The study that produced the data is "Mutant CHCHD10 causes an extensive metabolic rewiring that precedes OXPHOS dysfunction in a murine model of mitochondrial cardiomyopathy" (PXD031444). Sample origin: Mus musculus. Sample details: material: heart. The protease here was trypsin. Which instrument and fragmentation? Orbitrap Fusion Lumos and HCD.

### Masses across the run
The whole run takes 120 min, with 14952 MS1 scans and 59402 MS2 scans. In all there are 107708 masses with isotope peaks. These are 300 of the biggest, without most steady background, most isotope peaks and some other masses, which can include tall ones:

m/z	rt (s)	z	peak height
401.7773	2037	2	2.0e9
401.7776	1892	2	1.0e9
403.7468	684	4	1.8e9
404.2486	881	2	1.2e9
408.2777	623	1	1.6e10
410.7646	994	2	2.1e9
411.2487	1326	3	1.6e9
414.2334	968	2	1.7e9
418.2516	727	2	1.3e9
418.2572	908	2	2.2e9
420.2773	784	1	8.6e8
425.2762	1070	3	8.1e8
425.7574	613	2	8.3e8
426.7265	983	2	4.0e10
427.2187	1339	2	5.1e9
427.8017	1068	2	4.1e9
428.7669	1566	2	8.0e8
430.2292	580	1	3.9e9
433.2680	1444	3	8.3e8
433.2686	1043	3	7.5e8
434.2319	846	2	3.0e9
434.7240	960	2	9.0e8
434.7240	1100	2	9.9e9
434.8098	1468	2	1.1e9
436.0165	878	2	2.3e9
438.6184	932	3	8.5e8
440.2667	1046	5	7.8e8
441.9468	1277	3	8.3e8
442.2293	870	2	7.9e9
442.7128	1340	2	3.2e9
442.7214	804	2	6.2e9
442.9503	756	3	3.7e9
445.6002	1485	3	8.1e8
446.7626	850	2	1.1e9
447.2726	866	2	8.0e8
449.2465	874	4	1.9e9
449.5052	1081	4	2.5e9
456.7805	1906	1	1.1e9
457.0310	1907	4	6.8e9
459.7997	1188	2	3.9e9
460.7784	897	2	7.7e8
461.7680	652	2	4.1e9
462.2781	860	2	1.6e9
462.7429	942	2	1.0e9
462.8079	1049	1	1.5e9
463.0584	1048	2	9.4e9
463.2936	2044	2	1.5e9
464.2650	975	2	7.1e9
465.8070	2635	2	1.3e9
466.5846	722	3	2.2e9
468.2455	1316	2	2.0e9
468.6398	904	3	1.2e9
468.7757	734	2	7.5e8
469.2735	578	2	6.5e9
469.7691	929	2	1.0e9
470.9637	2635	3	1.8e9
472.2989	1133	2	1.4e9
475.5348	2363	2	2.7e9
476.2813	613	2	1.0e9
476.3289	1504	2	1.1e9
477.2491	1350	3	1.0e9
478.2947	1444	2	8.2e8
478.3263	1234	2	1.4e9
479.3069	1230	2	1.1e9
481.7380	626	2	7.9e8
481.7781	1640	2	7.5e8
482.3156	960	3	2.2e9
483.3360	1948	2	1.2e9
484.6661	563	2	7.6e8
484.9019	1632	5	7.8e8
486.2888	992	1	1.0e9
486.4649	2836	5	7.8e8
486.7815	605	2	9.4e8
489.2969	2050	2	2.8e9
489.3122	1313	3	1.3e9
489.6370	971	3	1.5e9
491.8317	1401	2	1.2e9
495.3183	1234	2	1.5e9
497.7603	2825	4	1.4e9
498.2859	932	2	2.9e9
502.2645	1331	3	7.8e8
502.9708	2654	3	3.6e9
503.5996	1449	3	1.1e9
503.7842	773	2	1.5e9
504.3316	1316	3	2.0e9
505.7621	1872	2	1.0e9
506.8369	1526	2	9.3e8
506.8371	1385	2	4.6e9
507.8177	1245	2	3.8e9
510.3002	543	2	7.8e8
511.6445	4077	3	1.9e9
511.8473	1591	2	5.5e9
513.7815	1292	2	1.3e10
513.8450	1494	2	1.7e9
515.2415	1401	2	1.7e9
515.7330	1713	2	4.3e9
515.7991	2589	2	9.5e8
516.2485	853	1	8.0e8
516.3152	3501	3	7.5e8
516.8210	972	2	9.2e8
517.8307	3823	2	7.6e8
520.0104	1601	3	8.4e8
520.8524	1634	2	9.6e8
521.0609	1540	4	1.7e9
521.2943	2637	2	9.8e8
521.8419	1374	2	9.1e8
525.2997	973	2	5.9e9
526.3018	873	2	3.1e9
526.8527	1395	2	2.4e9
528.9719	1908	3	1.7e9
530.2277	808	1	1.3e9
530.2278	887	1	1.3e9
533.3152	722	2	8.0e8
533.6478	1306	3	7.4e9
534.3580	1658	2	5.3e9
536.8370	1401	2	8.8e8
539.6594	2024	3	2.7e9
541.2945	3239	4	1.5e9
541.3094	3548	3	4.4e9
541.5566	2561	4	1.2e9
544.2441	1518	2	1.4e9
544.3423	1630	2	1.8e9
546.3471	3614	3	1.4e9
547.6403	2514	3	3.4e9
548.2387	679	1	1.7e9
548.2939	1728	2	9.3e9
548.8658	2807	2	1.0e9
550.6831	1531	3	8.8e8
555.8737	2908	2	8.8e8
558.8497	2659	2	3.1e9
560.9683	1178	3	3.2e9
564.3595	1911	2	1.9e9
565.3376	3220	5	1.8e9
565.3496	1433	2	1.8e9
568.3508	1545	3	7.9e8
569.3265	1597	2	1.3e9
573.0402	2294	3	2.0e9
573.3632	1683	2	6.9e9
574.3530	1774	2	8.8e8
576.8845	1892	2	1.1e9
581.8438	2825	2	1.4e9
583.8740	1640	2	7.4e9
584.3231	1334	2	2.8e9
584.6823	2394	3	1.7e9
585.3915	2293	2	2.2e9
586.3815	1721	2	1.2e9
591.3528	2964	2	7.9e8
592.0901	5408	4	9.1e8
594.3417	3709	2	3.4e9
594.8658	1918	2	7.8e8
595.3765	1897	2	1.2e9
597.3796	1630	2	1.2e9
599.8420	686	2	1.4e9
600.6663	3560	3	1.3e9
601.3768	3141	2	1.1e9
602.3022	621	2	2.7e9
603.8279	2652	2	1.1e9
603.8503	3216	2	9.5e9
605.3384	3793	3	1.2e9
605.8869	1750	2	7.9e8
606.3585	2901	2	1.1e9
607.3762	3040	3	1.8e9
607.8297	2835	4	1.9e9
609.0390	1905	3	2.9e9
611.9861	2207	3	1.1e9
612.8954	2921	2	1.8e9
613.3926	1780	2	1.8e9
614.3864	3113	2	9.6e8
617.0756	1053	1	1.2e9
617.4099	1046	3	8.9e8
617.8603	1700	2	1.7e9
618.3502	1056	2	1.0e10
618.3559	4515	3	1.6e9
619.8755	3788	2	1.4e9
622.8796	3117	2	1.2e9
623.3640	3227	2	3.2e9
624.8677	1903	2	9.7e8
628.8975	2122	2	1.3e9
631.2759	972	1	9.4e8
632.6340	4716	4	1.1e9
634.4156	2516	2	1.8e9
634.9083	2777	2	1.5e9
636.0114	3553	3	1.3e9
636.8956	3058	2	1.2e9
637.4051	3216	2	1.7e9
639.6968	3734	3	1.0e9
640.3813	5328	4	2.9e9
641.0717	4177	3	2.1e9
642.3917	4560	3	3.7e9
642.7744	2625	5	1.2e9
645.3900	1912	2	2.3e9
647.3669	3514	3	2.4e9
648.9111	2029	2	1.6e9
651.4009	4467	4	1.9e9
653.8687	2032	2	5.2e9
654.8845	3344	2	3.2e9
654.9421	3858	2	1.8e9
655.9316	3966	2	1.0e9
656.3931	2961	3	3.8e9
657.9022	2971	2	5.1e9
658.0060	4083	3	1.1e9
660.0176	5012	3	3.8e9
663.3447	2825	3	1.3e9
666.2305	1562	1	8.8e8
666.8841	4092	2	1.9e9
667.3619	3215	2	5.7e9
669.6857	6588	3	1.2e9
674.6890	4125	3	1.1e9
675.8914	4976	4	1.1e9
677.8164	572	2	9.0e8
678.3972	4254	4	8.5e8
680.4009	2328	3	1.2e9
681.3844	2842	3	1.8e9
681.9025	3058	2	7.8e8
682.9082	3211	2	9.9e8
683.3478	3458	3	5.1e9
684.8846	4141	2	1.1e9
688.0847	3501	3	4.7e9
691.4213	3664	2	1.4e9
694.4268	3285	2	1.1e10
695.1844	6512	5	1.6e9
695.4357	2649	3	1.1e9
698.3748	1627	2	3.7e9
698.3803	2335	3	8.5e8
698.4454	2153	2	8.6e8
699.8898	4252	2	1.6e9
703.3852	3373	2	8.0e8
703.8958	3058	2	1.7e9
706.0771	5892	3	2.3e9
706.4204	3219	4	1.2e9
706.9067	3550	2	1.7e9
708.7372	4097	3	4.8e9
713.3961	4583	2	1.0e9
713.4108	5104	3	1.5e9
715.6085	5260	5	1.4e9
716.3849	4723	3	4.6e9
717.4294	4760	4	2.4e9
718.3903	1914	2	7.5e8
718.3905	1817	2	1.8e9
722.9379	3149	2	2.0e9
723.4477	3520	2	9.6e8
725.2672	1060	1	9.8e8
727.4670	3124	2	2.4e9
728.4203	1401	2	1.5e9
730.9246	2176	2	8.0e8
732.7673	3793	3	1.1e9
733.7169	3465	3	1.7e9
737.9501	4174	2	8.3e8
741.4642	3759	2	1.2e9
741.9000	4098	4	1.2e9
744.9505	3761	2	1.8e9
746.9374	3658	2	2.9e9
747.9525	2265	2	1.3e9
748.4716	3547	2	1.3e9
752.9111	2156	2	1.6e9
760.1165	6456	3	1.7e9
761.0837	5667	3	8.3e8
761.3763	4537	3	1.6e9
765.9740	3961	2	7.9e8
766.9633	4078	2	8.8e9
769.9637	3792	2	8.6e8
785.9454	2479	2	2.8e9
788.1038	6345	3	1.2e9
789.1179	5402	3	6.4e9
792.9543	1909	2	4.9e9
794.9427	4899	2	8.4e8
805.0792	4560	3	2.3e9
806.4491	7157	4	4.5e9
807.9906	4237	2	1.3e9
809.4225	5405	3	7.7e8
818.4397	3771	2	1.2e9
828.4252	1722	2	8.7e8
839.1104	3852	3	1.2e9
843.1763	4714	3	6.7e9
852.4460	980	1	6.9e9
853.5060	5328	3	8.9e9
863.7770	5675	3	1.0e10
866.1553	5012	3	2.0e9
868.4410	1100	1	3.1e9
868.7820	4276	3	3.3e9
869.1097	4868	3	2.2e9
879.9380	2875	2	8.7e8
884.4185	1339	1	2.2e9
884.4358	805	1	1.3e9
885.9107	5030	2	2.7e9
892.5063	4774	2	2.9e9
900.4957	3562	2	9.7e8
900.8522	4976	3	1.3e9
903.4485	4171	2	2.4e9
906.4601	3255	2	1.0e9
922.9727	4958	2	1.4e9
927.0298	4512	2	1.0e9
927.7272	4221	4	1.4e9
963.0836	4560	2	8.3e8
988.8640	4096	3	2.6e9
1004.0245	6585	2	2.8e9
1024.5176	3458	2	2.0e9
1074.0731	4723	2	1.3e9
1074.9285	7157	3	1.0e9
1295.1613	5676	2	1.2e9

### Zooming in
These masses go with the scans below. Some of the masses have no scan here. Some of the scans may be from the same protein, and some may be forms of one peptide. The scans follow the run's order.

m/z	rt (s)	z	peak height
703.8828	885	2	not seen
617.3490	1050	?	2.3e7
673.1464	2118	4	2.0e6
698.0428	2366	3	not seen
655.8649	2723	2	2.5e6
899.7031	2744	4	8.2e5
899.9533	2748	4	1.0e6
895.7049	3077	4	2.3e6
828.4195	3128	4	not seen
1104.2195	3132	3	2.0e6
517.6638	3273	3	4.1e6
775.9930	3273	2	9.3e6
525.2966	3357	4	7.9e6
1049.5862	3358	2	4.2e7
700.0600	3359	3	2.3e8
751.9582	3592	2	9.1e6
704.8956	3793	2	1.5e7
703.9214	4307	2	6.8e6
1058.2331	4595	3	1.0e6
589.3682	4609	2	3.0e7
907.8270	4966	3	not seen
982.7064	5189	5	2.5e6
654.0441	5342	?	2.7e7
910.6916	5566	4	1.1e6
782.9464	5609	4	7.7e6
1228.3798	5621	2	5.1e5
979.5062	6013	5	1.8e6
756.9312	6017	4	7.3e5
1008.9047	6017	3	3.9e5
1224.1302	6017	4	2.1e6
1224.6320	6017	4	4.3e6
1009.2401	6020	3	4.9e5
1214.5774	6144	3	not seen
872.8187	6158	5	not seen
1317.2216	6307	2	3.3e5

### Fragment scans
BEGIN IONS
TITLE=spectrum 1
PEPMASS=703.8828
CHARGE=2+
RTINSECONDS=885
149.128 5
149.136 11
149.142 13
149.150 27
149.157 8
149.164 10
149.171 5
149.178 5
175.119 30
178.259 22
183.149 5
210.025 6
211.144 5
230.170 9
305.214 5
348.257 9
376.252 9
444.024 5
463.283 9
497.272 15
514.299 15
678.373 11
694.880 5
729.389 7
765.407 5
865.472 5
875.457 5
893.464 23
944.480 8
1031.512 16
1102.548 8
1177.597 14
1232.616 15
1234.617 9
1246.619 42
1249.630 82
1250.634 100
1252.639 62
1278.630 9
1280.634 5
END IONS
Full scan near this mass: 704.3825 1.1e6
Labelled peaks:
175.119  y1+ +R
514.299  y4+ +PLE
729.389  y6+ +SQ
944.480  y8+ +SQ
1031.512  y9+ +S
376.252  b1+ +(+304.21)-A
463.283  b2+ +S
678.373  b4+ +SQ
765.407  b5+ +S
893.464  b6+ +Q
497.272  y4-NH3+
875.457  b6-H2O+
348.257  a1+
865.472  a6+
694.880  parent-H2O++
305.214  intact tag
Possible peptides:
1. (+304.21)-ASSQSQPLER, probability 0.99
Protein: Oxysterol-binding protein-related protein 2 (Osbpl2, Q8BX94)

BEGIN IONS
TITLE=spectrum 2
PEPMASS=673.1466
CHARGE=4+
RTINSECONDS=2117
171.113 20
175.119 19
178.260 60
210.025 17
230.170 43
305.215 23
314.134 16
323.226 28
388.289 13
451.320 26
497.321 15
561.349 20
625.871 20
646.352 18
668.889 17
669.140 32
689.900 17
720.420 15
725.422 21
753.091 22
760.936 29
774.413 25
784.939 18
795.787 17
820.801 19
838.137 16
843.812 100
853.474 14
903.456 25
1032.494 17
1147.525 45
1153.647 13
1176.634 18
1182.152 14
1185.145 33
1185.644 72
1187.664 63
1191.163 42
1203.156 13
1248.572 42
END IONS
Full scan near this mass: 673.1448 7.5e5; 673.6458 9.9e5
Labelled peaks:
451.320  y1+ +K(+304.21)
720.420  y10++
784.939  y11++ +E
497.321  b4++
561.349  b5++ +Q
625.871  b6++ +E
689.900  b7++ +Q
725.422  b8++ +A
760.936  b9++ +A
668.889  parent-NH3++++
305.215  intact tag
669.140  parent-NH3++++ isotope
Possible peptides:
1. (+304.21)-GK(+304.21)AQQEQAAYQASLRK(+304.21), probability 0.90
Protein: Transforming acidic coiled-coil-containing protein 2 (Tacc2, Q9JJG0)

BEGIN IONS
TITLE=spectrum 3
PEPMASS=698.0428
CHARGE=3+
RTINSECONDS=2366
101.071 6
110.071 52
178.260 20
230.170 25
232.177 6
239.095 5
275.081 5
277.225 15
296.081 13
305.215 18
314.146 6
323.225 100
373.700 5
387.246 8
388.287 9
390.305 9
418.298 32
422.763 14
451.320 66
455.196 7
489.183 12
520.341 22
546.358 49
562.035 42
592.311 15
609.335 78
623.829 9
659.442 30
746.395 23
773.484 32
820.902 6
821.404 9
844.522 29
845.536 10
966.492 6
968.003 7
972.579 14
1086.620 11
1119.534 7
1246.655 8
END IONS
Labelled peaks:
418.298  b1+ +(+304.21)-L
546.358  b2+ +Q
659.442  b3+ +I
844.522  b5+ +QG
390.305  a1+
101.071  immonium Q
305.215  intact tag
Possible peptides:
1. (+304.21)-LQIQGENPGAQSVQYR, probability 0.90
Protein: Putative mitochondrial transporter UCP3 (Ucp3, P56501)

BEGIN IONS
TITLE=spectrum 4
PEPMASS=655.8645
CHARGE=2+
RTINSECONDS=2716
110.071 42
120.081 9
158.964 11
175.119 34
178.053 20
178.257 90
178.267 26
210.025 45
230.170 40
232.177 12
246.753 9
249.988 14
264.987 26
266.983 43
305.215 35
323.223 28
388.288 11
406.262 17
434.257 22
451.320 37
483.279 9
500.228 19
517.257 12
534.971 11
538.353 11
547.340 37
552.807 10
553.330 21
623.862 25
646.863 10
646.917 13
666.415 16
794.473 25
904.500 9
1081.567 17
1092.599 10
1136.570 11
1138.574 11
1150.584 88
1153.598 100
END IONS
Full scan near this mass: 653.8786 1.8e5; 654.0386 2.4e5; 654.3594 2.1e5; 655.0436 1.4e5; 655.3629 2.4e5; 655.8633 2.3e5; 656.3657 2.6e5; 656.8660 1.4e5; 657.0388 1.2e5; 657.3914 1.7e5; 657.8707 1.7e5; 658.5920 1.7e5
Labelled peaks:
175.119  y1+ +R
517.257  y4+ +PNM
406.262  b1+ +(+304.21)-T
553.330  b2+ +F
666.415  b3+ +I
794.473  b4+ +Q
500.228  y4-NH3+
646.863  parent-H2O++
120.081  immonium F
305.215  intact tag
Possible peptides:
1. (+304.21)-TFIQPNMR, probability 0.75
Protein: Amidophosphoribosyltransferase (Ppat, Q8CIH9), if the peptide is right

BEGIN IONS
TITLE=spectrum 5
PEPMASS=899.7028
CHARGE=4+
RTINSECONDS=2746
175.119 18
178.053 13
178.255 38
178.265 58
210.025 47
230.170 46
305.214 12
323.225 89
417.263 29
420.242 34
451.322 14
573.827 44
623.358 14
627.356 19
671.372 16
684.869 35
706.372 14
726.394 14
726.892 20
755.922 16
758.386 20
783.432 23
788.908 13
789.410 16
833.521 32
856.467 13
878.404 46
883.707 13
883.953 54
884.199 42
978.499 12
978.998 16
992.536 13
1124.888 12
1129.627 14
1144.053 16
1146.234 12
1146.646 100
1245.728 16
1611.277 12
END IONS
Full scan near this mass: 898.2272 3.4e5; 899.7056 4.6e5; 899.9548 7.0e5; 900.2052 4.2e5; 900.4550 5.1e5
Labelled peaks:
175.119  y1+ +R
833.521  y4+ +PK(+304.21)E
417.263  y4++
1146.646  y7+ +PSE
573.827  y7++
1245.728  y8+ +V
623.358  y8++
788.908  y11++ +C(+57.02)GN
420.242  b1+ +(+304.21)-D
706.372  b4+ +SAQ
627.356  b6++ +K(+304.21)D
684.869  b7++ +D
758.386  b8++ +M(+15.99)
1129.627  y7-NH3+
671.372  y9-H2O++
883.707  parent-CH4SO++++
305.214  intact tag
789.410  y11++ isotope
Possible peptides:
1. (+304.21)-DSAQK(+304.21)DDM(+15.99)IFEDC(+57.02)GNVPSEPK(+304.21)ER, probability 0.90
Protein: Sodium/potassium-transporting ATPase subunit beta-1 (Atp1b1, P14094)

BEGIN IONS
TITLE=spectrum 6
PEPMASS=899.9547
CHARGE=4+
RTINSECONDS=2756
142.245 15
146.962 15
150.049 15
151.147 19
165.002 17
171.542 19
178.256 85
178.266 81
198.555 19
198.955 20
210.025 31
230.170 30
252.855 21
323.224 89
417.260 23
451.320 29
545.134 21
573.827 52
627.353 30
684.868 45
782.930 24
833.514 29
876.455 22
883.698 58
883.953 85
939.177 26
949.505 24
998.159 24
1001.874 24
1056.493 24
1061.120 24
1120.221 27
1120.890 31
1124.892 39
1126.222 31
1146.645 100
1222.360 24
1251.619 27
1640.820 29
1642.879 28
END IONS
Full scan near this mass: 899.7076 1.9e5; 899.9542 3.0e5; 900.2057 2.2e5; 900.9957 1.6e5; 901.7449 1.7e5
Labelled peaks:
833.514  y4+
417.260  y4++
1146.645  y7+ +PSE
573.827  y7++
627.353  b6++
684.868  b7++ +D
883.698  parent-CH4SO++++
883.953  parent-CH4SO++++ isotope
Possible peptides:
1. (+304.21)-DSAQK(+304.21)DDM(+15.99)IFEDC(+57.02)GNVPSEPK(+304.21)ER picked at isotope +1, probability 0.60
Protein: Sodium/potassium-transporting ATPase subunit beta-1 (Atp1b1, P14094), if the peptide is right

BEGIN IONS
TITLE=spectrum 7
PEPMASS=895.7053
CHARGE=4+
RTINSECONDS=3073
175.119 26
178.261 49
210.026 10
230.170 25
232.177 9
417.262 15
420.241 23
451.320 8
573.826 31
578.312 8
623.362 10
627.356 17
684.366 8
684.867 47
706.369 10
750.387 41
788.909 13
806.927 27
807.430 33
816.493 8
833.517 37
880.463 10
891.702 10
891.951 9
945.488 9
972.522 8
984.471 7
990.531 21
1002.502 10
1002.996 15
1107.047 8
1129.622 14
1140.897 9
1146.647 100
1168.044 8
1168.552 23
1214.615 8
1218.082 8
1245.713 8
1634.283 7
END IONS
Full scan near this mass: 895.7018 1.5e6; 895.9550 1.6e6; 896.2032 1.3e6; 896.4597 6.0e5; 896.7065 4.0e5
Relative to scan 5, the neutral mass is about 15.99 Da lighter. The peaks in common include that scan's y1+, y4+, y4++, y7+, y7++, y8+, y8++ and y11++. Shifted by that mass, divided by the ion's charge: scan 5's b8++ to 750.387.
Labelled peaks:
175.119  y1+ +R
833.517  y4+ +PK(+304.21)E
417.262  y4++
1146.647  y7+ +PSE
573.826  y7++
1245.713  y8+ +V
623.362  y8++
788.909  y11++ +C(+57.02)GN
984.471  y14++ +FED
420.241  b1+ +(+304.21)-D
578.312  b3+ +SA
706.369  b4+ +Q
627.356  b6++ +K(+304.21)D
684.867  b7++ +D
750.387  b8++ +M
806.927  b9++ +I
880.463  b10++ +F
1002.502  b12++ +ED
1168.044  b15++ +C(+57.02)GN
816.493  y4-NH3+
1129.622  y7-NH3+
807.430  b9++ isotope
1002.996  b12++ isotope
1168.552  b15++ isotope
Possible peptides:
1. (+304.21)-DSAQK(+304.21)DDMIFEDC(+57.02)GNVPSEPK(+304.21)ER, probability 0.99
Protein: Sodium/potassium-transporting ATPase subunit beta-1 (Atp1b1, P14094)

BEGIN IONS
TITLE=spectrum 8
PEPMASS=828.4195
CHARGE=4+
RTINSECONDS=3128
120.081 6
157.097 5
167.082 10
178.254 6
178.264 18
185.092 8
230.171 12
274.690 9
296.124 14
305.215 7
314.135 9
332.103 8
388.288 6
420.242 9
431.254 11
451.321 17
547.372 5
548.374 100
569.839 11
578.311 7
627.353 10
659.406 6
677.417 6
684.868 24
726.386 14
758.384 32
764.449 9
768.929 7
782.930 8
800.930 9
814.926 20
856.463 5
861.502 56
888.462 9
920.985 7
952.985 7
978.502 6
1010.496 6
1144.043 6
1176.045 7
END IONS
Relative to scan 5, the neutral mass is about 285.13 Da lighter. Recurring here: that scan's b1+, b6++, b7++ and b8++. Moved by the same mass, divided by the ion's charge: that scan's y4++ to 274.690 (y2++ here), y7+ to 861.502 (y5+ here), y7++ to 431.254 (y5++ here).
Labelled peaks:
451.321  y1+ +K(+304.21)
548.374  y2+ +P
274.690  y2++
677.417  y3+ +E
764.449  y4+ +S
861.502  y5+ +P
431.254  y5++
420.242  b1+ +(+304.21)-D
578.311  b3+ +SA
569.839  b5++ +QK(+304.21)
627.353  b6++ +D
684.868  b7++ +D
758.384  b8++ +M(+15.99)
814.926  b9++ +I
888.462  b10++ +F
952.985  b11++ +E
1010.496  b12++ +D
1176.045  b15++ +C(+57.02)GN
659.406  y3-H2O+
157.097  PS-CO internal
167.082  PS-H2O internal
185.092  PS internal
296.124  PSE-H2O internal
314.135  PSE internal
332.103  C(+57.02)GN internal
120.081  immonium F
305.215  intact tag
Possible peptides:
1. (+304.21)-DSAQK(+304.21)DDM(+15.99)IFEDC(+57.02)GNVPSEPK(+304.21), probability 0.99
Protein: Sodium/potassium-transporting ATPase subunit beta-1 (Atp1b1, P14094)

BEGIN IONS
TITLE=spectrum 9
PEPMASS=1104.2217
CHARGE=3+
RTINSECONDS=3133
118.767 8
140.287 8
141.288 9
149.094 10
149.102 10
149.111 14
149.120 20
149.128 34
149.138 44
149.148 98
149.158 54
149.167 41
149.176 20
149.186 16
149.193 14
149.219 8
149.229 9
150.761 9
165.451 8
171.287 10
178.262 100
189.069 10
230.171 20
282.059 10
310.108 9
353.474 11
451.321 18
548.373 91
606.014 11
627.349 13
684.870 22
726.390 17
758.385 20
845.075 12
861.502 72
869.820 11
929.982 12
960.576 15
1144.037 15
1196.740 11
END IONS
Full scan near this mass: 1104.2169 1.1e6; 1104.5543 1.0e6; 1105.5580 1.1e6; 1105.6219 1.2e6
Same neutral mass as scan 8, in a different charge state and at about the same time. The peaks in common include that scan's b6++, b7++, b8++, y1+, y2+ and y5+.
Labelled peaks:
451.321  y1+ +K(+304.21)
548.373  y2+ +P
861.502  y5+ +PSE
960.576  y6+ +V
627.349  b6++
684.870  b7++ +D
758.385  b8++ +M(+15.99)
Possible peptides:
1. (+304.21)-DSAQK(+304.21)DDM(+15.99)IFEDC(+57.02)GNVPSEPK(+304.21), probability 0.90
Protein: Sodium/potassium-transporting ATPase subunit beta-1 (Atp1b1, P14094)

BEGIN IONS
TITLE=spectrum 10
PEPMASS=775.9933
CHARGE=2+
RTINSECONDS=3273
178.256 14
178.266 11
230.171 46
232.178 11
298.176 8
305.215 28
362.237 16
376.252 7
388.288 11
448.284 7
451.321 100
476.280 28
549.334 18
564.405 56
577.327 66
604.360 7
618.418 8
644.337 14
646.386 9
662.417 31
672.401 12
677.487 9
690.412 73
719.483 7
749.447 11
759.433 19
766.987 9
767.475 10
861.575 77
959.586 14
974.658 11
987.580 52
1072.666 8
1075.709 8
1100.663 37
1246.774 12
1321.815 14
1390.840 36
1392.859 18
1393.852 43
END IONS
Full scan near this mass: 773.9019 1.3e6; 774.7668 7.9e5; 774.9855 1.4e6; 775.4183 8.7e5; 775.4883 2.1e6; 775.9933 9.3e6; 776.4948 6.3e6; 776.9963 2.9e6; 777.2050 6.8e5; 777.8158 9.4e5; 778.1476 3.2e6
Labelled peaks:
451.321  y1+ +K(+304.21)
564.405  y2+ +I
677.487  y3+ +I
861.575  y5+ +SP
974.658  y6+ +I
1075.709  y7+ +T
362.237  b1+ +(+304.21)-G
476.280  b2+ +N
577.327  b3+ +T
690.412  b4+ +I
987.580  b7+ +SPI
1100.663  b8+ +I
672.401  b4-H2O+
759.433  b5-H2O+
448.284  a2+
549.334  a3+
662.417  a4+
959.586  a7+
1072.666  a8+
766.987  parent-H2O++
767.475  parent-NH3++
298.176  ISP internal
305.215  intact tag
Possible peptides:
1. (+304.21)-GNTISPIIK(+304.21), probability 0.99
Protein: Amidophosphoribosyltransferase (Ppat, Q8CIH9)

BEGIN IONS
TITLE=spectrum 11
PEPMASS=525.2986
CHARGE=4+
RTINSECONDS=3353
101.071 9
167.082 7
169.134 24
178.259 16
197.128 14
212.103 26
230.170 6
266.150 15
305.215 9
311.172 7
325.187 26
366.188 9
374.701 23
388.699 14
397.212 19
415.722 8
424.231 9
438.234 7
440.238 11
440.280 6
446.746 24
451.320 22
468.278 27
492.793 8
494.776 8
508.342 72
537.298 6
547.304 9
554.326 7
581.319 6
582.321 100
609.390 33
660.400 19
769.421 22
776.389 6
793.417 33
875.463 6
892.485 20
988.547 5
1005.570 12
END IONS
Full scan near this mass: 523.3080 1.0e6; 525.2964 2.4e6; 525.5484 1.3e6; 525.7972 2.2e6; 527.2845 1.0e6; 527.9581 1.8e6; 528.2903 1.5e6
Labelled peaks:
451.320  y1+ +K(+304.21)
508.342  y2+ +G
609.390  y3+ +T
769.421  y4+ +C(+57.02)
547.304  y7++ +PVQ
468.278  b1+ +(+304.21)-Y
582.321  b2+ +N
793.417  b4+ +PN
892.485  b5+ +V
1005.570  b6+ +L
440.238  y5-H2O++
776.389  b4-NH3+
875.463  b5-NH3+
988.547  b6-NH3+
440.280  a1+
554.326  a2+
169.134  PV-CO internal
197.128  PV internal
212.103  NP internal
311.172  PNV internal
325.187  PVQ internal
101.071  immonium Q
305.215  intact tag
Possible peptides:
1. (+304.21)-YNPNVLPVQC(+57.02)TGK(+304.21), probability 0.99
Protein: Sodium/potassium-transporting ATPase subunit beta-1 (Atp1b1, P14094)

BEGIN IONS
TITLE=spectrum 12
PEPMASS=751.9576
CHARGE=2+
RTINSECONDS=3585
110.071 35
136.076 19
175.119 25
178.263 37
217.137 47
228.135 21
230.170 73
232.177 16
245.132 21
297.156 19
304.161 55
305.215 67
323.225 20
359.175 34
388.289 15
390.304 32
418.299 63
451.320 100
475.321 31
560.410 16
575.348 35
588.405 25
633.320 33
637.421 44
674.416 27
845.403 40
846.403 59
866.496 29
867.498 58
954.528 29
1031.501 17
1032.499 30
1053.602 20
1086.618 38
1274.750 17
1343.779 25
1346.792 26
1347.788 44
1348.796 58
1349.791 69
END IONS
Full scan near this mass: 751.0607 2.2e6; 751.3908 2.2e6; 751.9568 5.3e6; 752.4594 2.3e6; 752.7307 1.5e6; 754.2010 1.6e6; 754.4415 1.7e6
Labelled peaks:
451.320  y1+ +K(+304.21)
637.421  y3+ +SV
418.299  b1+ +(+304.21)-I
475.321  b2+ +G
588.405  b3+ +L
866.496  b5+ +YD
390.304  a1+
560.410  a3+
136.076  immonium Y
305.215  intact tag
Possible peptides:
1. (+304.21)-IGLYDSVK(+304.21), probability 0.99
Protein: Putative mitochondrial transporter UCP3 (Ucp3, P56501) (or a close relative)

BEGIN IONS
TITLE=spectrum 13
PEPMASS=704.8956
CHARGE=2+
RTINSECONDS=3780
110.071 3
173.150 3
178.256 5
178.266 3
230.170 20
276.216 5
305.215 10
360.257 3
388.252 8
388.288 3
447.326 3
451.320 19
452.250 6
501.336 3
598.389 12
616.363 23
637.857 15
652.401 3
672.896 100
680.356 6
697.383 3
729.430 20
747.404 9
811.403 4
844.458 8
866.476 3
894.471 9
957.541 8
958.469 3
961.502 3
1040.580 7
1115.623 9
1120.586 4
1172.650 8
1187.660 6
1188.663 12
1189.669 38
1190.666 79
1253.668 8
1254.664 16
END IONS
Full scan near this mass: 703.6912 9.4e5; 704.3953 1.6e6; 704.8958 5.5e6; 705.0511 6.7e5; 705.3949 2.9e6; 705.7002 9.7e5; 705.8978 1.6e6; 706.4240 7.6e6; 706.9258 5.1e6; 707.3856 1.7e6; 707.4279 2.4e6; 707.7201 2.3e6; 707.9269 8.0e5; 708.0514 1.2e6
Labelled peaks: none
Possible peptides: no reliable match

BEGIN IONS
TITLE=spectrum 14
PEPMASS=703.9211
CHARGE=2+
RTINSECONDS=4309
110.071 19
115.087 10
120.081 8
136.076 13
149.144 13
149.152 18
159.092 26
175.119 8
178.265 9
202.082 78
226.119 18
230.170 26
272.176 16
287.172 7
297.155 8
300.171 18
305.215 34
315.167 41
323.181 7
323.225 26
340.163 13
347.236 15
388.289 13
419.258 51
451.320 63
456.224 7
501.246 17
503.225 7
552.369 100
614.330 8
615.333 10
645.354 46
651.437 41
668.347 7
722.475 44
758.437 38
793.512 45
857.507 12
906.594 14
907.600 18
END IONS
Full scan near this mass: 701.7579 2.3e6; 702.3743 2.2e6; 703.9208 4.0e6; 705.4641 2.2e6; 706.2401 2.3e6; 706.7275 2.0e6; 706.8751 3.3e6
Labelled peaks:
451.320  y1+ +K(+304.21)
552.369  y2+ +T
651.437  y3+ +V
722.475  y4+ +A
793.512  y5+ +A
906.594  y6+ +L
202.082  b2+ +SN
315.167  b3+ +I
501.246  b4+ +W
614.330  b5+ +L
297.155  b3-H2O+
668.347  b6-NH3+
287.172  a3+
272.176  IW-CO internal
300.171  IW internal
159.092  immonium W
305.215  intact tag
Possible peptides:
1. SNIWLAAVTK(+304.21), probability 0.99
Protein: AP-2 complex subunit mu (Ap2m1, P84091)

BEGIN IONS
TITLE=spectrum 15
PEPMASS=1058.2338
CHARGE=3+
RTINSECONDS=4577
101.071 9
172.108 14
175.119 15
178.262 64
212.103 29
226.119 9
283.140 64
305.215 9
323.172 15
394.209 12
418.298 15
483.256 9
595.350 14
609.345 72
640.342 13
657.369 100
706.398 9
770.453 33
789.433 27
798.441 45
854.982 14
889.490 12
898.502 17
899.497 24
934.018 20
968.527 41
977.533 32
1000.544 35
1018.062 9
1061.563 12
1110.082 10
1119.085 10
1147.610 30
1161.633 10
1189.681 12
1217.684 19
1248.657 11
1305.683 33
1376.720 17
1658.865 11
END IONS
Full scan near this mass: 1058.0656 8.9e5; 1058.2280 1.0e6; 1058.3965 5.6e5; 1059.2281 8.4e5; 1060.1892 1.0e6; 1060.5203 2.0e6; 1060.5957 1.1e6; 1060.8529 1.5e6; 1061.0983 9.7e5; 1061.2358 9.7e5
Labelled peaks: none
Possible peptides: no peptide assigned

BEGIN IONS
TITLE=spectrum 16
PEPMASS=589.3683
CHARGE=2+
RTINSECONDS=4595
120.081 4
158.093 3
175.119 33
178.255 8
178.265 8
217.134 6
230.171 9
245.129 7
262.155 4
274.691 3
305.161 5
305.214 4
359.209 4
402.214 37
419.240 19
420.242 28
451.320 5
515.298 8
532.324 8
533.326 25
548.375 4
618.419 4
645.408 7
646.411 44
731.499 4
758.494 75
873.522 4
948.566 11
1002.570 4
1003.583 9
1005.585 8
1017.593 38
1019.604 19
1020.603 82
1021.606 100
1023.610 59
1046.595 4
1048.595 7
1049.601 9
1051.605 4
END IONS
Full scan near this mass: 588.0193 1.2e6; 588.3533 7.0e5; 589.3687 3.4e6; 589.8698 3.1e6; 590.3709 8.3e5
Labelled peaks:
175.119  y1+ +R
419.240  y3+ +PF
532.324  y4+ +L
645.408  y5+ +I
758.494  y6+ +I
420.242  b1+ +(+304.21)-D
533.326  b2+ +I
646.411  b3+ +I
158.093  y1-NH3+
305.161  y2-NH3+
402.214  y3-NH3+
515.298  y4-NH3+
618.419  a3+
217.134  PF-CO internal
245.129  PF internal
120.081  immonium F
305.214  intact tag
Possible peptides:
1. (+304.21)-DIILPFR, probability 0.99
Protein: AP-2 complex subunit mu (Ap2m1, P84091)

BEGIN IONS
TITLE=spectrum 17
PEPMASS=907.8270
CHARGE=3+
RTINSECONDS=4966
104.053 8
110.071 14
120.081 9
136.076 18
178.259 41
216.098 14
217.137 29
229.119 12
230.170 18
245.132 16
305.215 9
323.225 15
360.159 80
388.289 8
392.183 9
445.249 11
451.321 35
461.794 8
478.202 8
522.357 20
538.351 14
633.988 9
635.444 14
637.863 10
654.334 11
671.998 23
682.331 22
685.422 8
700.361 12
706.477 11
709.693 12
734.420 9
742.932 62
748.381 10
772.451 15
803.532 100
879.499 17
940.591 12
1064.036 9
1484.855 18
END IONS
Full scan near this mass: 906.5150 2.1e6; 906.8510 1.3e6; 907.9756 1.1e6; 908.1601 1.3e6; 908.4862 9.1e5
Labelled peaks:
451.321  y1+ +K(+304.21)
522.357  y2+ +A
635.444  y3+ +L
706.477  y4+ +A
803.532  y5+ +P
940.591  y6+ +H
637.863  y9++ +GYN
1484.855  y11+ +PI
742.932  y11++
879.499  y14++ +SSV
245.132  b2+ +ML
360.159  b3+ +D
734.420  y11-NH3++
217.137  a2+
216.098  SQ internal
229.119  LD internal
392.183  DLY internal
682.331  PIGYNH internal
104.053  immonium M
110.071  immonium H
136.076  immonium Y
305.215  intact tag
Possible peptides:
1. MLDLYSQISSVPIGYNHPALAK(+304.21), probability 0.99
Protein: 4-aminobutyrate aminotransferase, mitochondrial (Abat, P61922)

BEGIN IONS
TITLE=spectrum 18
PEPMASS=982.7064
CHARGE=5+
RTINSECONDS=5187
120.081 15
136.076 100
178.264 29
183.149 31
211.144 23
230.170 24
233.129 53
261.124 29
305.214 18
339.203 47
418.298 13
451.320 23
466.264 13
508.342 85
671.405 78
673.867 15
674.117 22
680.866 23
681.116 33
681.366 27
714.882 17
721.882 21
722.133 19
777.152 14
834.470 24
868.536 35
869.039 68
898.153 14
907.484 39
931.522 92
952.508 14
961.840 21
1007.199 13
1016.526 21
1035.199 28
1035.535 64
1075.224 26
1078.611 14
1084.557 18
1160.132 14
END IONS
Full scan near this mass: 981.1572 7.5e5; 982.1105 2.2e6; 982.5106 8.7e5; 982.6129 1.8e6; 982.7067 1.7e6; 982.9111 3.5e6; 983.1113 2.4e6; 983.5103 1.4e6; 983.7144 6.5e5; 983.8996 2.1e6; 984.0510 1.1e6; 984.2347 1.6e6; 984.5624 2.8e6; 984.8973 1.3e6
Labelled peaks:
451.320  y1+ +K(+304.21)
508.342  y2+ +G
671.405  y3+ +Y
834.470  y4+ +Y
931.522  y5+ +P
466.264  y5++
1078.611  b11++
1160.132  b12++ +Y
339.203  PLQ internal
120.081  immonium F
136.076  immonium Y
305.214  intact tag
Possible peptides:
1. (+304.21)-DEDK(+304.21)DK(+304.21)VGNIEYFGM(+15.99)GGYYGFPLQYYPYYGK(+304.21), probability 0.60
Protein: Sodium/potassium-transporting ATPase subunit beta-1 (Atp1b1, P14094), if the peptide is right

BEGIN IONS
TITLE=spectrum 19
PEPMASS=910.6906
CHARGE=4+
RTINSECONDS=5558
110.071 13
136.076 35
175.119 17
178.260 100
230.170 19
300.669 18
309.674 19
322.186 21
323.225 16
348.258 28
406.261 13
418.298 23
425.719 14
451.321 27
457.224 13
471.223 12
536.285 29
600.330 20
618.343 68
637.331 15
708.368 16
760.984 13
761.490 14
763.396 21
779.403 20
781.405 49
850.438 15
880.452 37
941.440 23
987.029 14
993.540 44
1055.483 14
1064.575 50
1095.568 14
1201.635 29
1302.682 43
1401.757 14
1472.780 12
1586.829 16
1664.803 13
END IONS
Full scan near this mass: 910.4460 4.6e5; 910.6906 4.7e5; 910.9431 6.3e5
Labelled peaks:
175.119  y1+ +R
536.285  y4+ +PYT
637.331  y5+ +T
708.368  y6+ +A
779.403  y7+ +A
880.452  y8+ +T
993.540  y9+ +L
1064.575  y10+ +A
1201.635  y11+ +H
1302.682  y12+ +T
1401.757  y13+ +V
1472.780  y14+ +A
1586.829  y15+ +N
600.330  y17+++ +VI
987.029  y19++ +SS
618.343  b3-CH4SO+
781.405  b4-CH4SO+
941.440  b5-CH4SO+
1055.483  b6-CH4SO+
322.186  HAL internal
110.071  immonium H
136.076  immonium Y
Possible peptides:
1. (+304.21)-M(+15.99)ETYC(+57.02)NSGSTDTSSVINAVTHALTAATPYTR, probability 0.99
Protein: D-beta-hydroxybutyrate dehydrogenase, mitochondrial (Bdh1, Q80XN0)

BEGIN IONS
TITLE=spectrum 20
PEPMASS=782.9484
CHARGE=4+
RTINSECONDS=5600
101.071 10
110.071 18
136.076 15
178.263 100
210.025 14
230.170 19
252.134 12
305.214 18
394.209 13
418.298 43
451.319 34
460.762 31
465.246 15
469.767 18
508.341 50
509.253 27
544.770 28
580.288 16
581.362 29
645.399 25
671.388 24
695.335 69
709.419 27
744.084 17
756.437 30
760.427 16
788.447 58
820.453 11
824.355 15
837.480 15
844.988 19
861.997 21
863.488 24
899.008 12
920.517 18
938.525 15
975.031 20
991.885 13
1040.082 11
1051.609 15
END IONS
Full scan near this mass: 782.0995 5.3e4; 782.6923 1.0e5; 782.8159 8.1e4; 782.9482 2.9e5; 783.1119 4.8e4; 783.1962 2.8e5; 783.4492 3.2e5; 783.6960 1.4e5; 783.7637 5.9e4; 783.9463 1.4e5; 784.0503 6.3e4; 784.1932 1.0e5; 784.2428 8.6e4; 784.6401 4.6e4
Labelled peaks:
451.319  y1+ +K(+304.21)
508.341  y2+ +G
645.399  y3+ +H
760.427  y4+ +D
418.298  b1+ +(+304.21)-L
581.362  b2+ +Y
709.419  b3+ +Q
837.480  b4+ +Q
938.525  b5+ +T
1051.609  b6+ +L
820.453  b4-NH3+
920.517  b5-H2O+
101.071  immonium Q
110.071  immonium H
136.076  immonium Y
305.214  intact tag
Possible peptides:
1. (+304.21)-LYQQTLLQDGLK(+304.21)DMLDHGK(+304.21), probability 0.99
Protein: Kelch-like protein 40 (Klhl40, Q9D783)

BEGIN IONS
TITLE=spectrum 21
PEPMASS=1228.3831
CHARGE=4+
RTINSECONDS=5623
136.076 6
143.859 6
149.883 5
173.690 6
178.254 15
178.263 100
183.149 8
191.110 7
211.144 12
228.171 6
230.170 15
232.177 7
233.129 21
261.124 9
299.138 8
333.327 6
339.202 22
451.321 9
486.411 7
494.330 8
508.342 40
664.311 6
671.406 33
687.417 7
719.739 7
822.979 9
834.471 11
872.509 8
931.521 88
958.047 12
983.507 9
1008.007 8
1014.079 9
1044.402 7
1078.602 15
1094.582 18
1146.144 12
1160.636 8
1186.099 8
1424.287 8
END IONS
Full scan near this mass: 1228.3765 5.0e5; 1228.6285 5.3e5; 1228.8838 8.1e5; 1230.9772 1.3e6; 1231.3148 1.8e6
Labelled peaks:
451.321  y1+ +K(+304.21)
508.342  y2+ +G
671.406  y3+ +Y
834.471  y4+ +Y
931.521  y5+ +P
1094.582  y6+ +Y
664.311  b3+ +(+304.21)-DED
1014.079  b10++
1078.602  b11++ +E
339.202  PLQ internal
136.076  immonium Y
Possible peptides:
1. (+304.21)-DEDK(+304.21)DK(+304.21)VGNIEYFGM(+15.99)GGYYGFPLQYYPYYGK(+304.21) picked at isotope +1, probability 0.80
2. (+304.21)-DEDK(+304.21)DK(+304.21)VGNIEYFGMGGYYGFP(+15.99)LQYYPYYGK(+304.21) picked at isotope +1, probability 0.10
The site of the modification is ambiguous.
Protein: Sodium/potassium-transporting ATPase subunit beta-1 (Atp1b1, P14094)

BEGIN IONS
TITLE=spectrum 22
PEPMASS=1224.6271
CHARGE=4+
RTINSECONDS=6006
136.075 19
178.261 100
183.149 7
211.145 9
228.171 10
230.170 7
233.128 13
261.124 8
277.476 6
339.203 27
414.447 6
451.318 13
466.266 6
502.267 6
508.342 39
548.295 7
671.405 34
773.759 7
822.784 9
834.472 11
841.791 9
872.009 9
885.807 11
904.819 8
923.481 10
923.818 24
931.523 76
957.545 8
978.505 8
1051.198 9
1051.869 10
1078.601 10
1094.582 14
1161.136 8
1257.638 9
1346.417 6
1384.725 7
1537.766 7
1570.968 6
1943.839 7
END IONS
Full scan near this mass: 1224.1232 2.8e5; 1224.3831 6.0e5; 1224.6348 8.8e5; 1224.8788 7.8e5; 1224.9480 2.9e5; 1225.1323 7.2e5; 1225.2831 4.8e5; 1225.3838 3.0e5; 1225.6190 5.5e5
Labelled peaks:
451.318  y1+ +K(+304.21)
508.342  y2+ +G
671.405  y3+ +Y
834.472  y4+ +Y
931.523  y5+ +P
466.266  y5++
1094.582  y6+ +Y
1257.638  y7+ +Y
872.009  b7++
957.545  b9++ +GN
1078.601  b11++ +IE
773.759  b12+++ +Y
822.784  b13+++ +F
841.791  b14+++ +G
1384.725  b17++ +MGG
923.481  b17+++
1051.198  b20+++ +YYG
183.149  PL-CO internal
211.145  PL internal
233.128  YP-CO internal
261.124  YP internal
339.203  PLQ internal
502.267  PLQY internal
136.075  immonium Y
923.818  b17+++ isotope
Possible peptides:
1. (+304.21)-DEDK(+304.21)DK(+304.21)VGNIEYFGMGGYYGFPLQYYPYYGK(+304.21) picked at isotope +2, probability 0.65
2. (+304.21)-DEDK(+304.21)DK(+304.21)VGNIEYFGMGGYYGFPLQ(+0.98)YYPYYGK(+304.21) picked at isotope +1, probability 0.30
A deamidated peptide is hard to tell from a heavier isotope of the unmodified one.
Protein: Sodium/potassium-transporting ATPase subunit beta-1 (Atp1b1, P14094)

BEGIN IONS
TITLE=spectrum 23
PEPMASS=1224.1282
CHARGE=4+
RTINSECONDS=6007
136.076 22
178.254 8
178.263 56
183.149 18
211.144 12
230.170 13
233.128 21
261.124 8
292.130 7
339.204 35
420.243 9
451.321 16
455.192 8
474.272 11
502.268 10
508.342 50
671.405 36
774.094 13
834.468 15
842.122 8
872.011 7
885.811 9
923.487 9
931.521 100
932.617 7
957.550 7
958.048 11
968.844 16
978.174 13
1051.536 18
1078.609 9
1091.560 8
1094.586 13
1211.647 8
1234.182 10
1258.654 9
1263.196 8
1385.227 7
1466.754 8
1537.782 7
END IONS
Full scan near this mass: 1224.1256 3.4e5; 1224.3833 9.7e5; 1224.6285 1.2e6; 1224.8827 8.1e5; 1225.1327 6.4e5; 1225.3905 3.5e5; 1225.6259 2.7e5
Labelled peaks:
451.321  y1+ +K(+304.21)
508.342  y2+ +G
671.405  y3+ +Y
834.468  y4+ +Y
931.521  y5+ +P
1094.586  y6+ +Y
420.243  b1+ +(+304.21)-D
1211.647  b5+
872.011  b7++ +K(+304.21)V
957.550  b9++ +GN
1078.609  b11++ +IE
923.487  b17+++
183.149  PL-CO internal
211.144  PL internal
233.128  YP-CO internal
261.124  YP internal
292.130  QY internal
339.204  PLQ internal
455.192  QYY internal
502.268  PLQY internal
136.076  immonium Y
958.048  b9++ isotope
Possible peptides:
1. (+304.21)-DEDK(+304.21)DK(+304.21)VGNIEYFGMGGYYGFPLQYYPYYGK(+304.21), probability 0.90
Protein: Sodium/potassium-transporting ATPase subunit beta-1 (Atp1b1, P14094)

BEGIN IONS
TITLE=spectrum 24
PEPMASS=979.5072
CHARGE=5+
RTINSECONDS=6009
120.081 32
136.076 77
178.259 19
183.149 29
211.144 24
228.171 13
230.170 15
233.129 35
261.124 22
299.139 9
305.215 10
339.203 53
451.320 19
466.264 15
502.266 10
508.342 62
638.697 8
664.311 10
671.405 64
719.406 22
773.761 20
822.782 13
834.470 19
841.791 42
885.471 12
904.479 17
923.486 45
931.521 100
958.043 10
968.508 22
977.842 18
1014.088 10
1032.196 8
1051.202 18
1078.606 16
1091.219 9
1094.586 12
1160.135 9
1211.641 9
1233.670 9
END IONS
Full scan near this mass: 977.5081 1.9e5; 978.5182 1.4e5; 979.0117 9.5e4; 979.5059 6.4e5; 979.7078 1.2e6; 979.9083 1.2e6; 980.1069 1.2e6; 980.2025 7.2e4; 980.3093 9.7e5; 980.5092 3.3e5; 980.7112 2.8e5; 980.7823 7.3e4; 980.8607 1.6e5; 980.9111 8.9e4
Same neutral mass as scan 23, in a different charge state and at about the same time. Recurring here: that scan's b11++, b17+++, y1+, y2+, y3+, y4+, y5+ and y6+.
Labelled peaks:
451.320  y1+ +K(+304.21)
508.342  y2+ +G
671.405  y3+ +Y
834.470  y4+ +Y
931.521  y5+ +P
466.264  y5++
1094.586  y6+ +Y
664.311  b3+ +(+304.21)-DED
1211.641  b5+ +K(+304.21)D
638.697  b9+++
1014.088  b10++ +I
1078.606  b11++ +E
719.406  b11+++
1160.135  b12++ +Y
773.761  b12+++
1233.670  b13++ +F
822.782  b13+++
841.791  b14+++ +G
885.471  b15+++ +M
904.479  b16+++ +G
923.486  b17+++ +G
977.842  b18+++ +Y
1032.196  b19+++ +Y
1051.202  b20+++ +G
183.149  PL-CO internal
211.144  PL internal
233.129  YP-CO internal
261.124  YP internal
339.203  PLQ internal
502.266  PLQY internal
120.081  immonium F
136.076  immonium Y
305.215  intact tag
Possible peptides:
1. (+304.21)-DEDK(+304.21)DK(+304.21)VGNIEYFGMGGYYGFPLQYYPYYGK(+304.21), probability 0.99
Protein: Sodium/potassium-transporting ATPase subunit beta-1 (Atp1b1, P14094)

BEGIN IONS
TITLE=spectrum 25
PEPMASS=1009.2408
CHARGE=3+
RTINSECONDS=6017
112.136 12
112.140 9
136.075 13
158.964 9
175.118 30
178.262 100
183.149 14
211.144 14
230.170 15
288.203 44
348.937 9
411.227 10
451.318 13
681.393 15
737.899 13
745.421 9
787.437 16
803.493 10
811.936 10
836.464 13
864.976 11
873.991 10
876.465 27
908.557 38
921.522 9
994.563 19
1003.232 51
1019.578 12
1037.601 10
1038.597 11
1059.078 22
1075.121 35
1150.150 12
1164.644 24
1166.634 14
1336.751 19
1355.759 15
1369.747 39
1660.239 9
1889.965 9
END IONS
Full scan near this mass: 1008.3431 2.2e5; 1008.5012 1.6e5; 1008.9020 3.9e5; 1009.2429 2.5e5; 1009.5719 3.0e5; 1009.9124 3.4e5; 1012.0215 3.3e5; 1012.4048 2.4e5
Labelled peaks:
175.118  y1+ +R
288.203  y2+ +I
908.557  y8+
1037.601  y9+ +E
1166.634  y10+ +E
1336.751  y12+ +GL
1075.121  y19++
876.465  b4+
994.563  b14++
1059.078  b15++ +E
681.393  y6-NH3+
1019.578  y9-H2O+
836.464  b11-NH3++
864.976  b12-NH3++
921.522  b13-NH3++
1003.232  parent-NH3+++
183.149  PL-CO internal
211.144  PL internal
411.227  PLAE internal
1038.597  y9+ isotope
Possible peptides:
1. (+304.21)-NRWDRPLFTVVGLEEPLPLAEIR picked at isotope +1, probability 0.90
Protein: Protein KTI12 homolog (Kti12, Q9D1R2)

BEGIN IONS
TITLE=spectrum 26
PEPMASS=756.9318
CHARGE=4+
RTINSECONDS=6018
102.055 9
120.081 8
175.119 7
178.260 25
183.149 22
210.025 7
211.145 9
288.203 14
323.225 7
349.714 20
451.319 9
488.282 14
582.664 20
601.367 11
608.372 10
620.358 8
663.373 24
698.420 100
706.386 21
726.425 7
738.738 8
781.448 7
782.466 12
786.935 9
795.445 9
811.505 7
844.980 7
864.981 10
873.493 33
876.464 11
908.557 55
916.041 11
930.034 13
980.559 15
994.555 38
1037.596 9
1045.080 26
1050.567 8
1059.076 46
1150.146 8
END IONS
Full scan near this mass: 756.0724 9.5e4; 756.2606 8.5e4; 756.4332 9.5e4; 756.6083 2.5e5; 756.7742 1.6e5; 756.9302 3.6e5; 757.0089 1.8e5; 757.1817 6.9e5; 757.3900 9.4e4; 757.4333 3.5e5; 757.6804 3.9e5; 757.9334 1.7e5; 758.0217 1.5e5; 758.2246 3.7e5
Labelled peaks:
175.119  y1+ +R
288.203  y2+ +I
488.282  y4+ +AE
601.367  y5+ +L
698.420  y6+ +P
349.714  y6++
811.505  y7+ +L
908.557  y8+ +P
1037.596  y9+ +E
876.464  b4+
795.445  b10++
844.980  b11++ +V
873.493  b12++ +G
582.664  b12+++
930.034  b13++ +L
620.358  b13+++
994.555  b14++ +E
663.373  b14+++
1059.076  b15++ +E
706.386  b15+++
738.738  b16+++ +P
786.935  b10-NH3++
864.981  b12-NH3++
1050.567  b15-NH3++
183.149  PL-CO internal
211.145  PL internal
102.055  immonium E
120.081  immonium F
Possible peptides:
1. (+304.21)-NRWDRPLFTVVGLEEPLPLAEIR, probability 0.99
Protein: Protein KTI12 homolog (Kti12, Q9D1R2)

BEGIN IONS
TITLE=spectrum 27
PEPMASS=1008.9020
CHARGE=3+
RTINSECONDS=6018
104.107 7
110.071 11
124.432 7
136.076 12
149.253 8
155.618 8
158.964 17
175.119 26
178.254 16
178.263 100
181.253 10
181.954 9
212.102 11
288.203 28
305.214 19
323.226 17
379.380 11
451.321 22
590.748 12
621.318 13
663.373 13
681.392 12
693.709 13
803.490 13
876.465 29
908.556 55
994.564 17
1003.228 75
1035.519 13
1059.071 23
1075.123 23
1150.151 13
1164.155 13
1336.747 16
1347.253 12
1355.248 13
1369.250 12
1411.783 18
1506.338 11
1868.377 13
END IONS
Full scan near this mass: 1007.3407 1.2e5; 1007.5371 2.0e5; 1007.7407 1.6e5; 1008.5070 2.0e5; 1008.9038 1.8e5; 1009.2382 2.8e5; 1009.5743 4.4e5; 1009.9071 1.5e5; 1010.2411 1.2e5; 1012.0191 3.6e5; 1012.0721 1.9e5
Same neutral mass as scan 26, at another charge and at about the same time. The peaks in common include that scan's b4+, b14++, b15++, y1+, y2+ and y8+.
Labelled peaks:
175.119  y1+ +R
288.203  y2+ +I
908.556  y8+
1336.747  y12+
1075.123  y19++
876.465  b4+
994.564  b14++
1059.071  b15++ +E
1164.155  b17++ +PL
1369.250  b21++
681.392  y6-NH3+
1003.228  parent-NH3+++
305.214  intact tag
Possible peptides:
1. (+304.21)-NRWDRPLFTVVGLEEPLPLAEIR, probability 0.90
Protein: Protein KTI12 homolog (Kti12, Q9D1R2)

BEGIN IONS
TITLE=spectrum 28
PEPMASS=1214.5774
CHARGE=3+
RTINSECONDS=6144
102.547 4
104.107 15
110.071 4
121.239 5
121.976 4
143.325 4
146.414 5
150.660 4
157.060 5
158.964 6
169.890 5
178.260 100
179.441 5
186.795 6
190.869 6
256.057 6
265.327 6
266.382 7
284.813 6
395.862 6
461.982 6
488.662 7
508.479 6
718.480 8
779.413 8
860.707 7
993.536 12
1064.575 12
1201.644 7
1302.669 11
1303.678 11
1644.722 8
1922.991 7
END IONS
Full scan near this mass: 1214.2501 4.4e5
Labelled peaks:
779.413  y7+
993.536  y9+ +LT
1064.575  y10+ +A
1201.644  y11+ +H
1302.669  y12+ +T
110.071  immonium H
1303.678  y12+ isotope
Possible peptides:
1. (+304.21)-M(+15.99)ETYC(+57.02)N(+0.98)SGSTDTSSVINAVTHALTAATPYTR picked at isotope +1, probability 0.25
2. (+304.21)-M(+15.99)ETYC(+57.02)NSGSTDTSSVIN(+0.98)AVTHALTAATPYTR picked at isotope +1, probability 0.25
3. (+304.21)-M(+15.99)ETYC(+57.02)NSGSTDTSSVINAVTHALTAATPYTR picked at isotope +2, probability 0.10
A deamidated peptide is hard to tell from a heavier isotope of the unmodified one.
Protein: D-beta-hydroxybutyrate dehydrogenase, mitochondrial (Bdh1, Q80XN0), if the peptide is right

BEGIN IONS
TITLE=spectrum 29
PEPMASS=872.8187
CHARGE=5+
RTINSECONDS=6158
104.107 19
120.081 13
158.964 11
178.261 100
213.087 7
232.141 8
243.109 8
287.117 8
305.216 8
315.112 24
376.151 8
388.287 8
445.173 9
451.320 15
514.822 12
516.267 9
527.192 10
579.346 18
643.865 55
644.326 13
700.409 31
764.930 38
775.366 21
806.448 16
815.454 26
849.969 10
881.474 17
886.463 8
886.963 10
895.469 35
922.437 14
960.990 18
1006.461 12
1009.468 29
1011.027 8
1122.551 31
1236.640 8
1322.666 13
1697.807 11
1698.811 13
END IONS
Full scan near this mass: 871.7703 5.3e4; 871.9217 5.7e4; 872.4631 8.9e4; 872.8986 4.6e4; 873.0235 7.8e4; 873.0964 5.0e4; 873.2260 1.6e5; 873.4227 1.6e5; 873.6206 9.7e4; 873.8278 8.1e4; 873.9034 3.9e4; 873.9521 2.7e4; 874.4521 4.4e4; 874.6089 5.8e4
Labelled peaks:
232.141  y2+ +GR
516.267  y4+ +FH
644.326  y6+ +GA
775.366  y7+ +M
922.437  y8+ +F
1009.468  y9+ +S
1122.551  y10+ +L
1322.666  y12+ +SI
1697.807  y15+ +PDY
1006.461  y18++ +PGC(+57.02)
514.822  b4++
579.346  b5++ +E
643.865  b6++ +E
700.409  b7++ +L
764.930  b8++ +E
815.454  b9++ +T
895.469  b10++ +C(+57.02)
960.990  b11++ +M
806.448  b9-H2O++
886.463  b10-H2O++
886.963  b10-NH3++
213.087  PD internal
243.109  NQ internal
315.112  PGC(+57.02) internal
376.151  PDY internal
527.192  PGC(+57.02)PD internal
120.081  immonium F
305.216  intact tag
1698.811  y15+ isotope
Possible peptides:
1. (+304.21)-GFSK(+304.21)EELETC(+57.02)MVNQSPGC(+57.02)PDYSILSFMGAFHGR, probability 0.90
Protein: 4-aminobutyrate aminotransferase, mitochondrial (Abat, P61922)

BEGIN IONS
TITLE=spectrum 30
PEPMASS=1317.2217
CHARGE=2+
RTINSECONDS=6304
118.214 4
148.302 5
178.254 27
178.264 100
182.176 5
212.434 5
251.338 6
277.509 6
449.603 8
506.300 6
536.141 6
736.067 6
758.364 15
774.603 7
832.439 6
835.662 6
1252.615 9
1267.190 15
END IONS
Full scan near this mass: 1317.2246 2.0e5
Labelled peaks: none
Possible peptides: no peptide assigned

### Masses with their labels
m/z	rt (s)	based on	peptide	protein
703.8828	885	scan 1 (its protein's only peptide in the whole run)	(+304.21)-ASSQSQPLER	Osbpl2 (rests on one peptide)
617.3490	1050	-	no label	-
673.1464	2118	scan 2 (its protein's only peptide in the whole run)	(+304.21)-GK(+304.21)AQQEQAAYQASLRK(+304.21)	Tacc2 (rests on one peptide)
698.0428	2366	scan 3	(+304.21)-LQIQGENPGAQSVQYR	Ucp3
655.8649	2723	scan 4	(+304.21)-TFIQPNMR (uncertain)	Ppat, if the peptide is right
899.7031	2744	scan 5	(+304.21)-DSAQK(+304.21)DDM(+15.99)IFEDC(+57.02)GNVPSEPK(+304.21)ER	Atp1b1
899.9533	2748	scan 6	(+304.21)-DSAQK(+304.21)DDM(+15.99)IFEDC(+57.02)GNVPSEPK(+304.21)ER picked at isotope +1 (uncertain)	Atp1b1, if the peptide is right
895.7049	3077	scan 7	(+304.21)-DSAQK(+304.21)DDMIFEDC(+57.02)GNVPSEPK(+304.21)ER	Atp1b1
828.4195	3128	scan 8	(+304.21)-DSAQK(+304.21)DDM(+15.99)IFEDC(+57.02)GNVPSEPK(+304.21)	Atp1b1
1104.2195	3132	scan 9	(+304.21)-DSAQK(+304.21)DDM(+15.99)IFEDC(+57.02)GNVPSEPK(+304.21)	Atp1b1
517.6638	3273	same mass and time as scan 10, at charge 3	(+304.21)-GNTISPIIK(+304.21)	Ppat
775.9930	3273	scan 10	(+304.21)-GNTISPIIK(+304.21)	Ppat
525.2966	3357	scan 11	(+304.21)-YNPNVLPVQC(+57.02)TGK(+304.21)	Atp1b1
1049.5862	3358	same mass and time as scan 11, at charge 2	(+304.21)-YNPNVLPVQC(+57.02)TGK(+304.21)	Atp1b1
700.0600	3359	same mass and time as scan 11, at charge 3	(+304.21)-YNPNVLPVQC(+57.02)TGK(+304.21)	Atp1b1
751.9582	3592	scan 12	(+304.21)-IGLYDSVK(+304.21)	Ucp3 (or a close relative)
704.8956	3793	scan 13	no label	-
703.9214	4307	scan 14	SNIWLAAVTK(+304.21)	Ap2m1
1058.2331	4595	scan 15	no label	-
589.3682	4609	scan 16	(+304.21)-DIILPFR	Ap2m1
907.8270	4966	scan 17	MLDLYSQISSVPIGYNHPALAK(+304.21)	Abat
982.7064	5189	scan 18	(+304.21)-DEDK(+304.21)DK(+304.21)VGNIEYFGM(+15.99)GGYYGFPLQYYPYYGK(+304.21) (uncertain)	Atp1b1, if the peptide is right
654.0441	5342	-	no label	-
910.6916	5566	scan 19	(+304.21)-M(+15.99)ETYC(+57.02)NSGSTDTSSVINAVTHALTAATPYTR	Bdh1
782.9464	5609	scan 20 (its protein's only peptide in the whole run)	(+304.21)-LYQQTLLQDGLK(+304.21)DMLDHGK(+304.21)	Klhl40 (rests on one peptide)
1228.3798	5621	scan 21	(+304.21)-DEDK(+304.21)DK(+304.21)VGNIEYFGM(+15.99)GGYYGFPLQYYPYYGK(+304.21) picked at isotope +1 (site uncertain)	Atp1b1
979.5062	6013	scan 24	(+304.21)-DEDK(+304.21)DK(+304.21)VGNIEYFGMGGYYGFPLQYYPYYGK(+304.21)	Atp1b1
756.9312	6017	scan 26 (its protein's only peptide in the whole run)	(+304.21)-NRWDRPLFTVVGLEEPLPLAEIR	Kti12 (rests on one peptide)
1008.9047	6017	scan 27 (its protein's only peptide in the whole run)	(+304.21)-NRWDRPLFTVVGLEEPLPLAEIR	Kti12 (rests on one peptide)
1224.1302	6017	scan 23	(+304.21)-DEDK(+304.21)DK(+304.21)VGNIEYFGMGGYYGFPLQYYPYYGK(+304.21)	Atp1b1
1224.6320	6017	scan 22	(+304.21)-DEDK(+304.21)DK(+304.21)VGNIEYFGMGGYYGFPLQYYPYYGK(+304.21) picked at isotope +2 (uncertain)	Atp1b1
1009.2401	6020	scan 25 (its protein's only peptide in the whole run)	(+304.21)-NRWDRPLFTVVGLEEPLPLAEIR picked at isotope +1	Kti12 (rests on one peptide)
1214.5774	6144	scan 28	(+304.21)-M(+15.99)ETYC(+57.02)N(+0.98)SGSTDTSSVINAVTHALTAATPYTR picked at isotope +1 (only a guess)	Bdh1, if the peptide is right
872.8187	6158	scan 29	(+304.21)-GFSK(+304.21)EELETC(+57.02)MVNQSPGC(+57.02)PDYSILSFMGAFHGR	Abat
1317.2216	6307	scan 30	no label	-

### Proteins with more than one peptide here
- Scans 3 and 12: 2 peptides of Putative mitochondrial transporter UCP3 (Ucp3, P56501). These scans cover residues 41-56 and 93-100 of its 308 residues. 1 of the peptides could also come from a close relative.
- Scans 5, 7, 8, 9, 11, 21, 22, 23 and 24: 4 peptides of Sodium/potassium-transporting ATPase subunit beta-1 (Atp1b1, P14094). These scans cover residues 114-136, 205-217 and 219-249 of its 304 residues. Scans 6 and 18 may belong here too.
- Scans 14 and 16: 2 peptides of AP-2 complex subunit mu (Ap2m1, P84091). These scans cover residues 61-70 and 282-288 of its 435 residues.
- Scans 17 and 29: 2 peptides of 4-aminobutyrate aminotransferase, mitochondrial (Abat, P61922). These scans cover residues 93-114 and 188-220 of its 500 residues.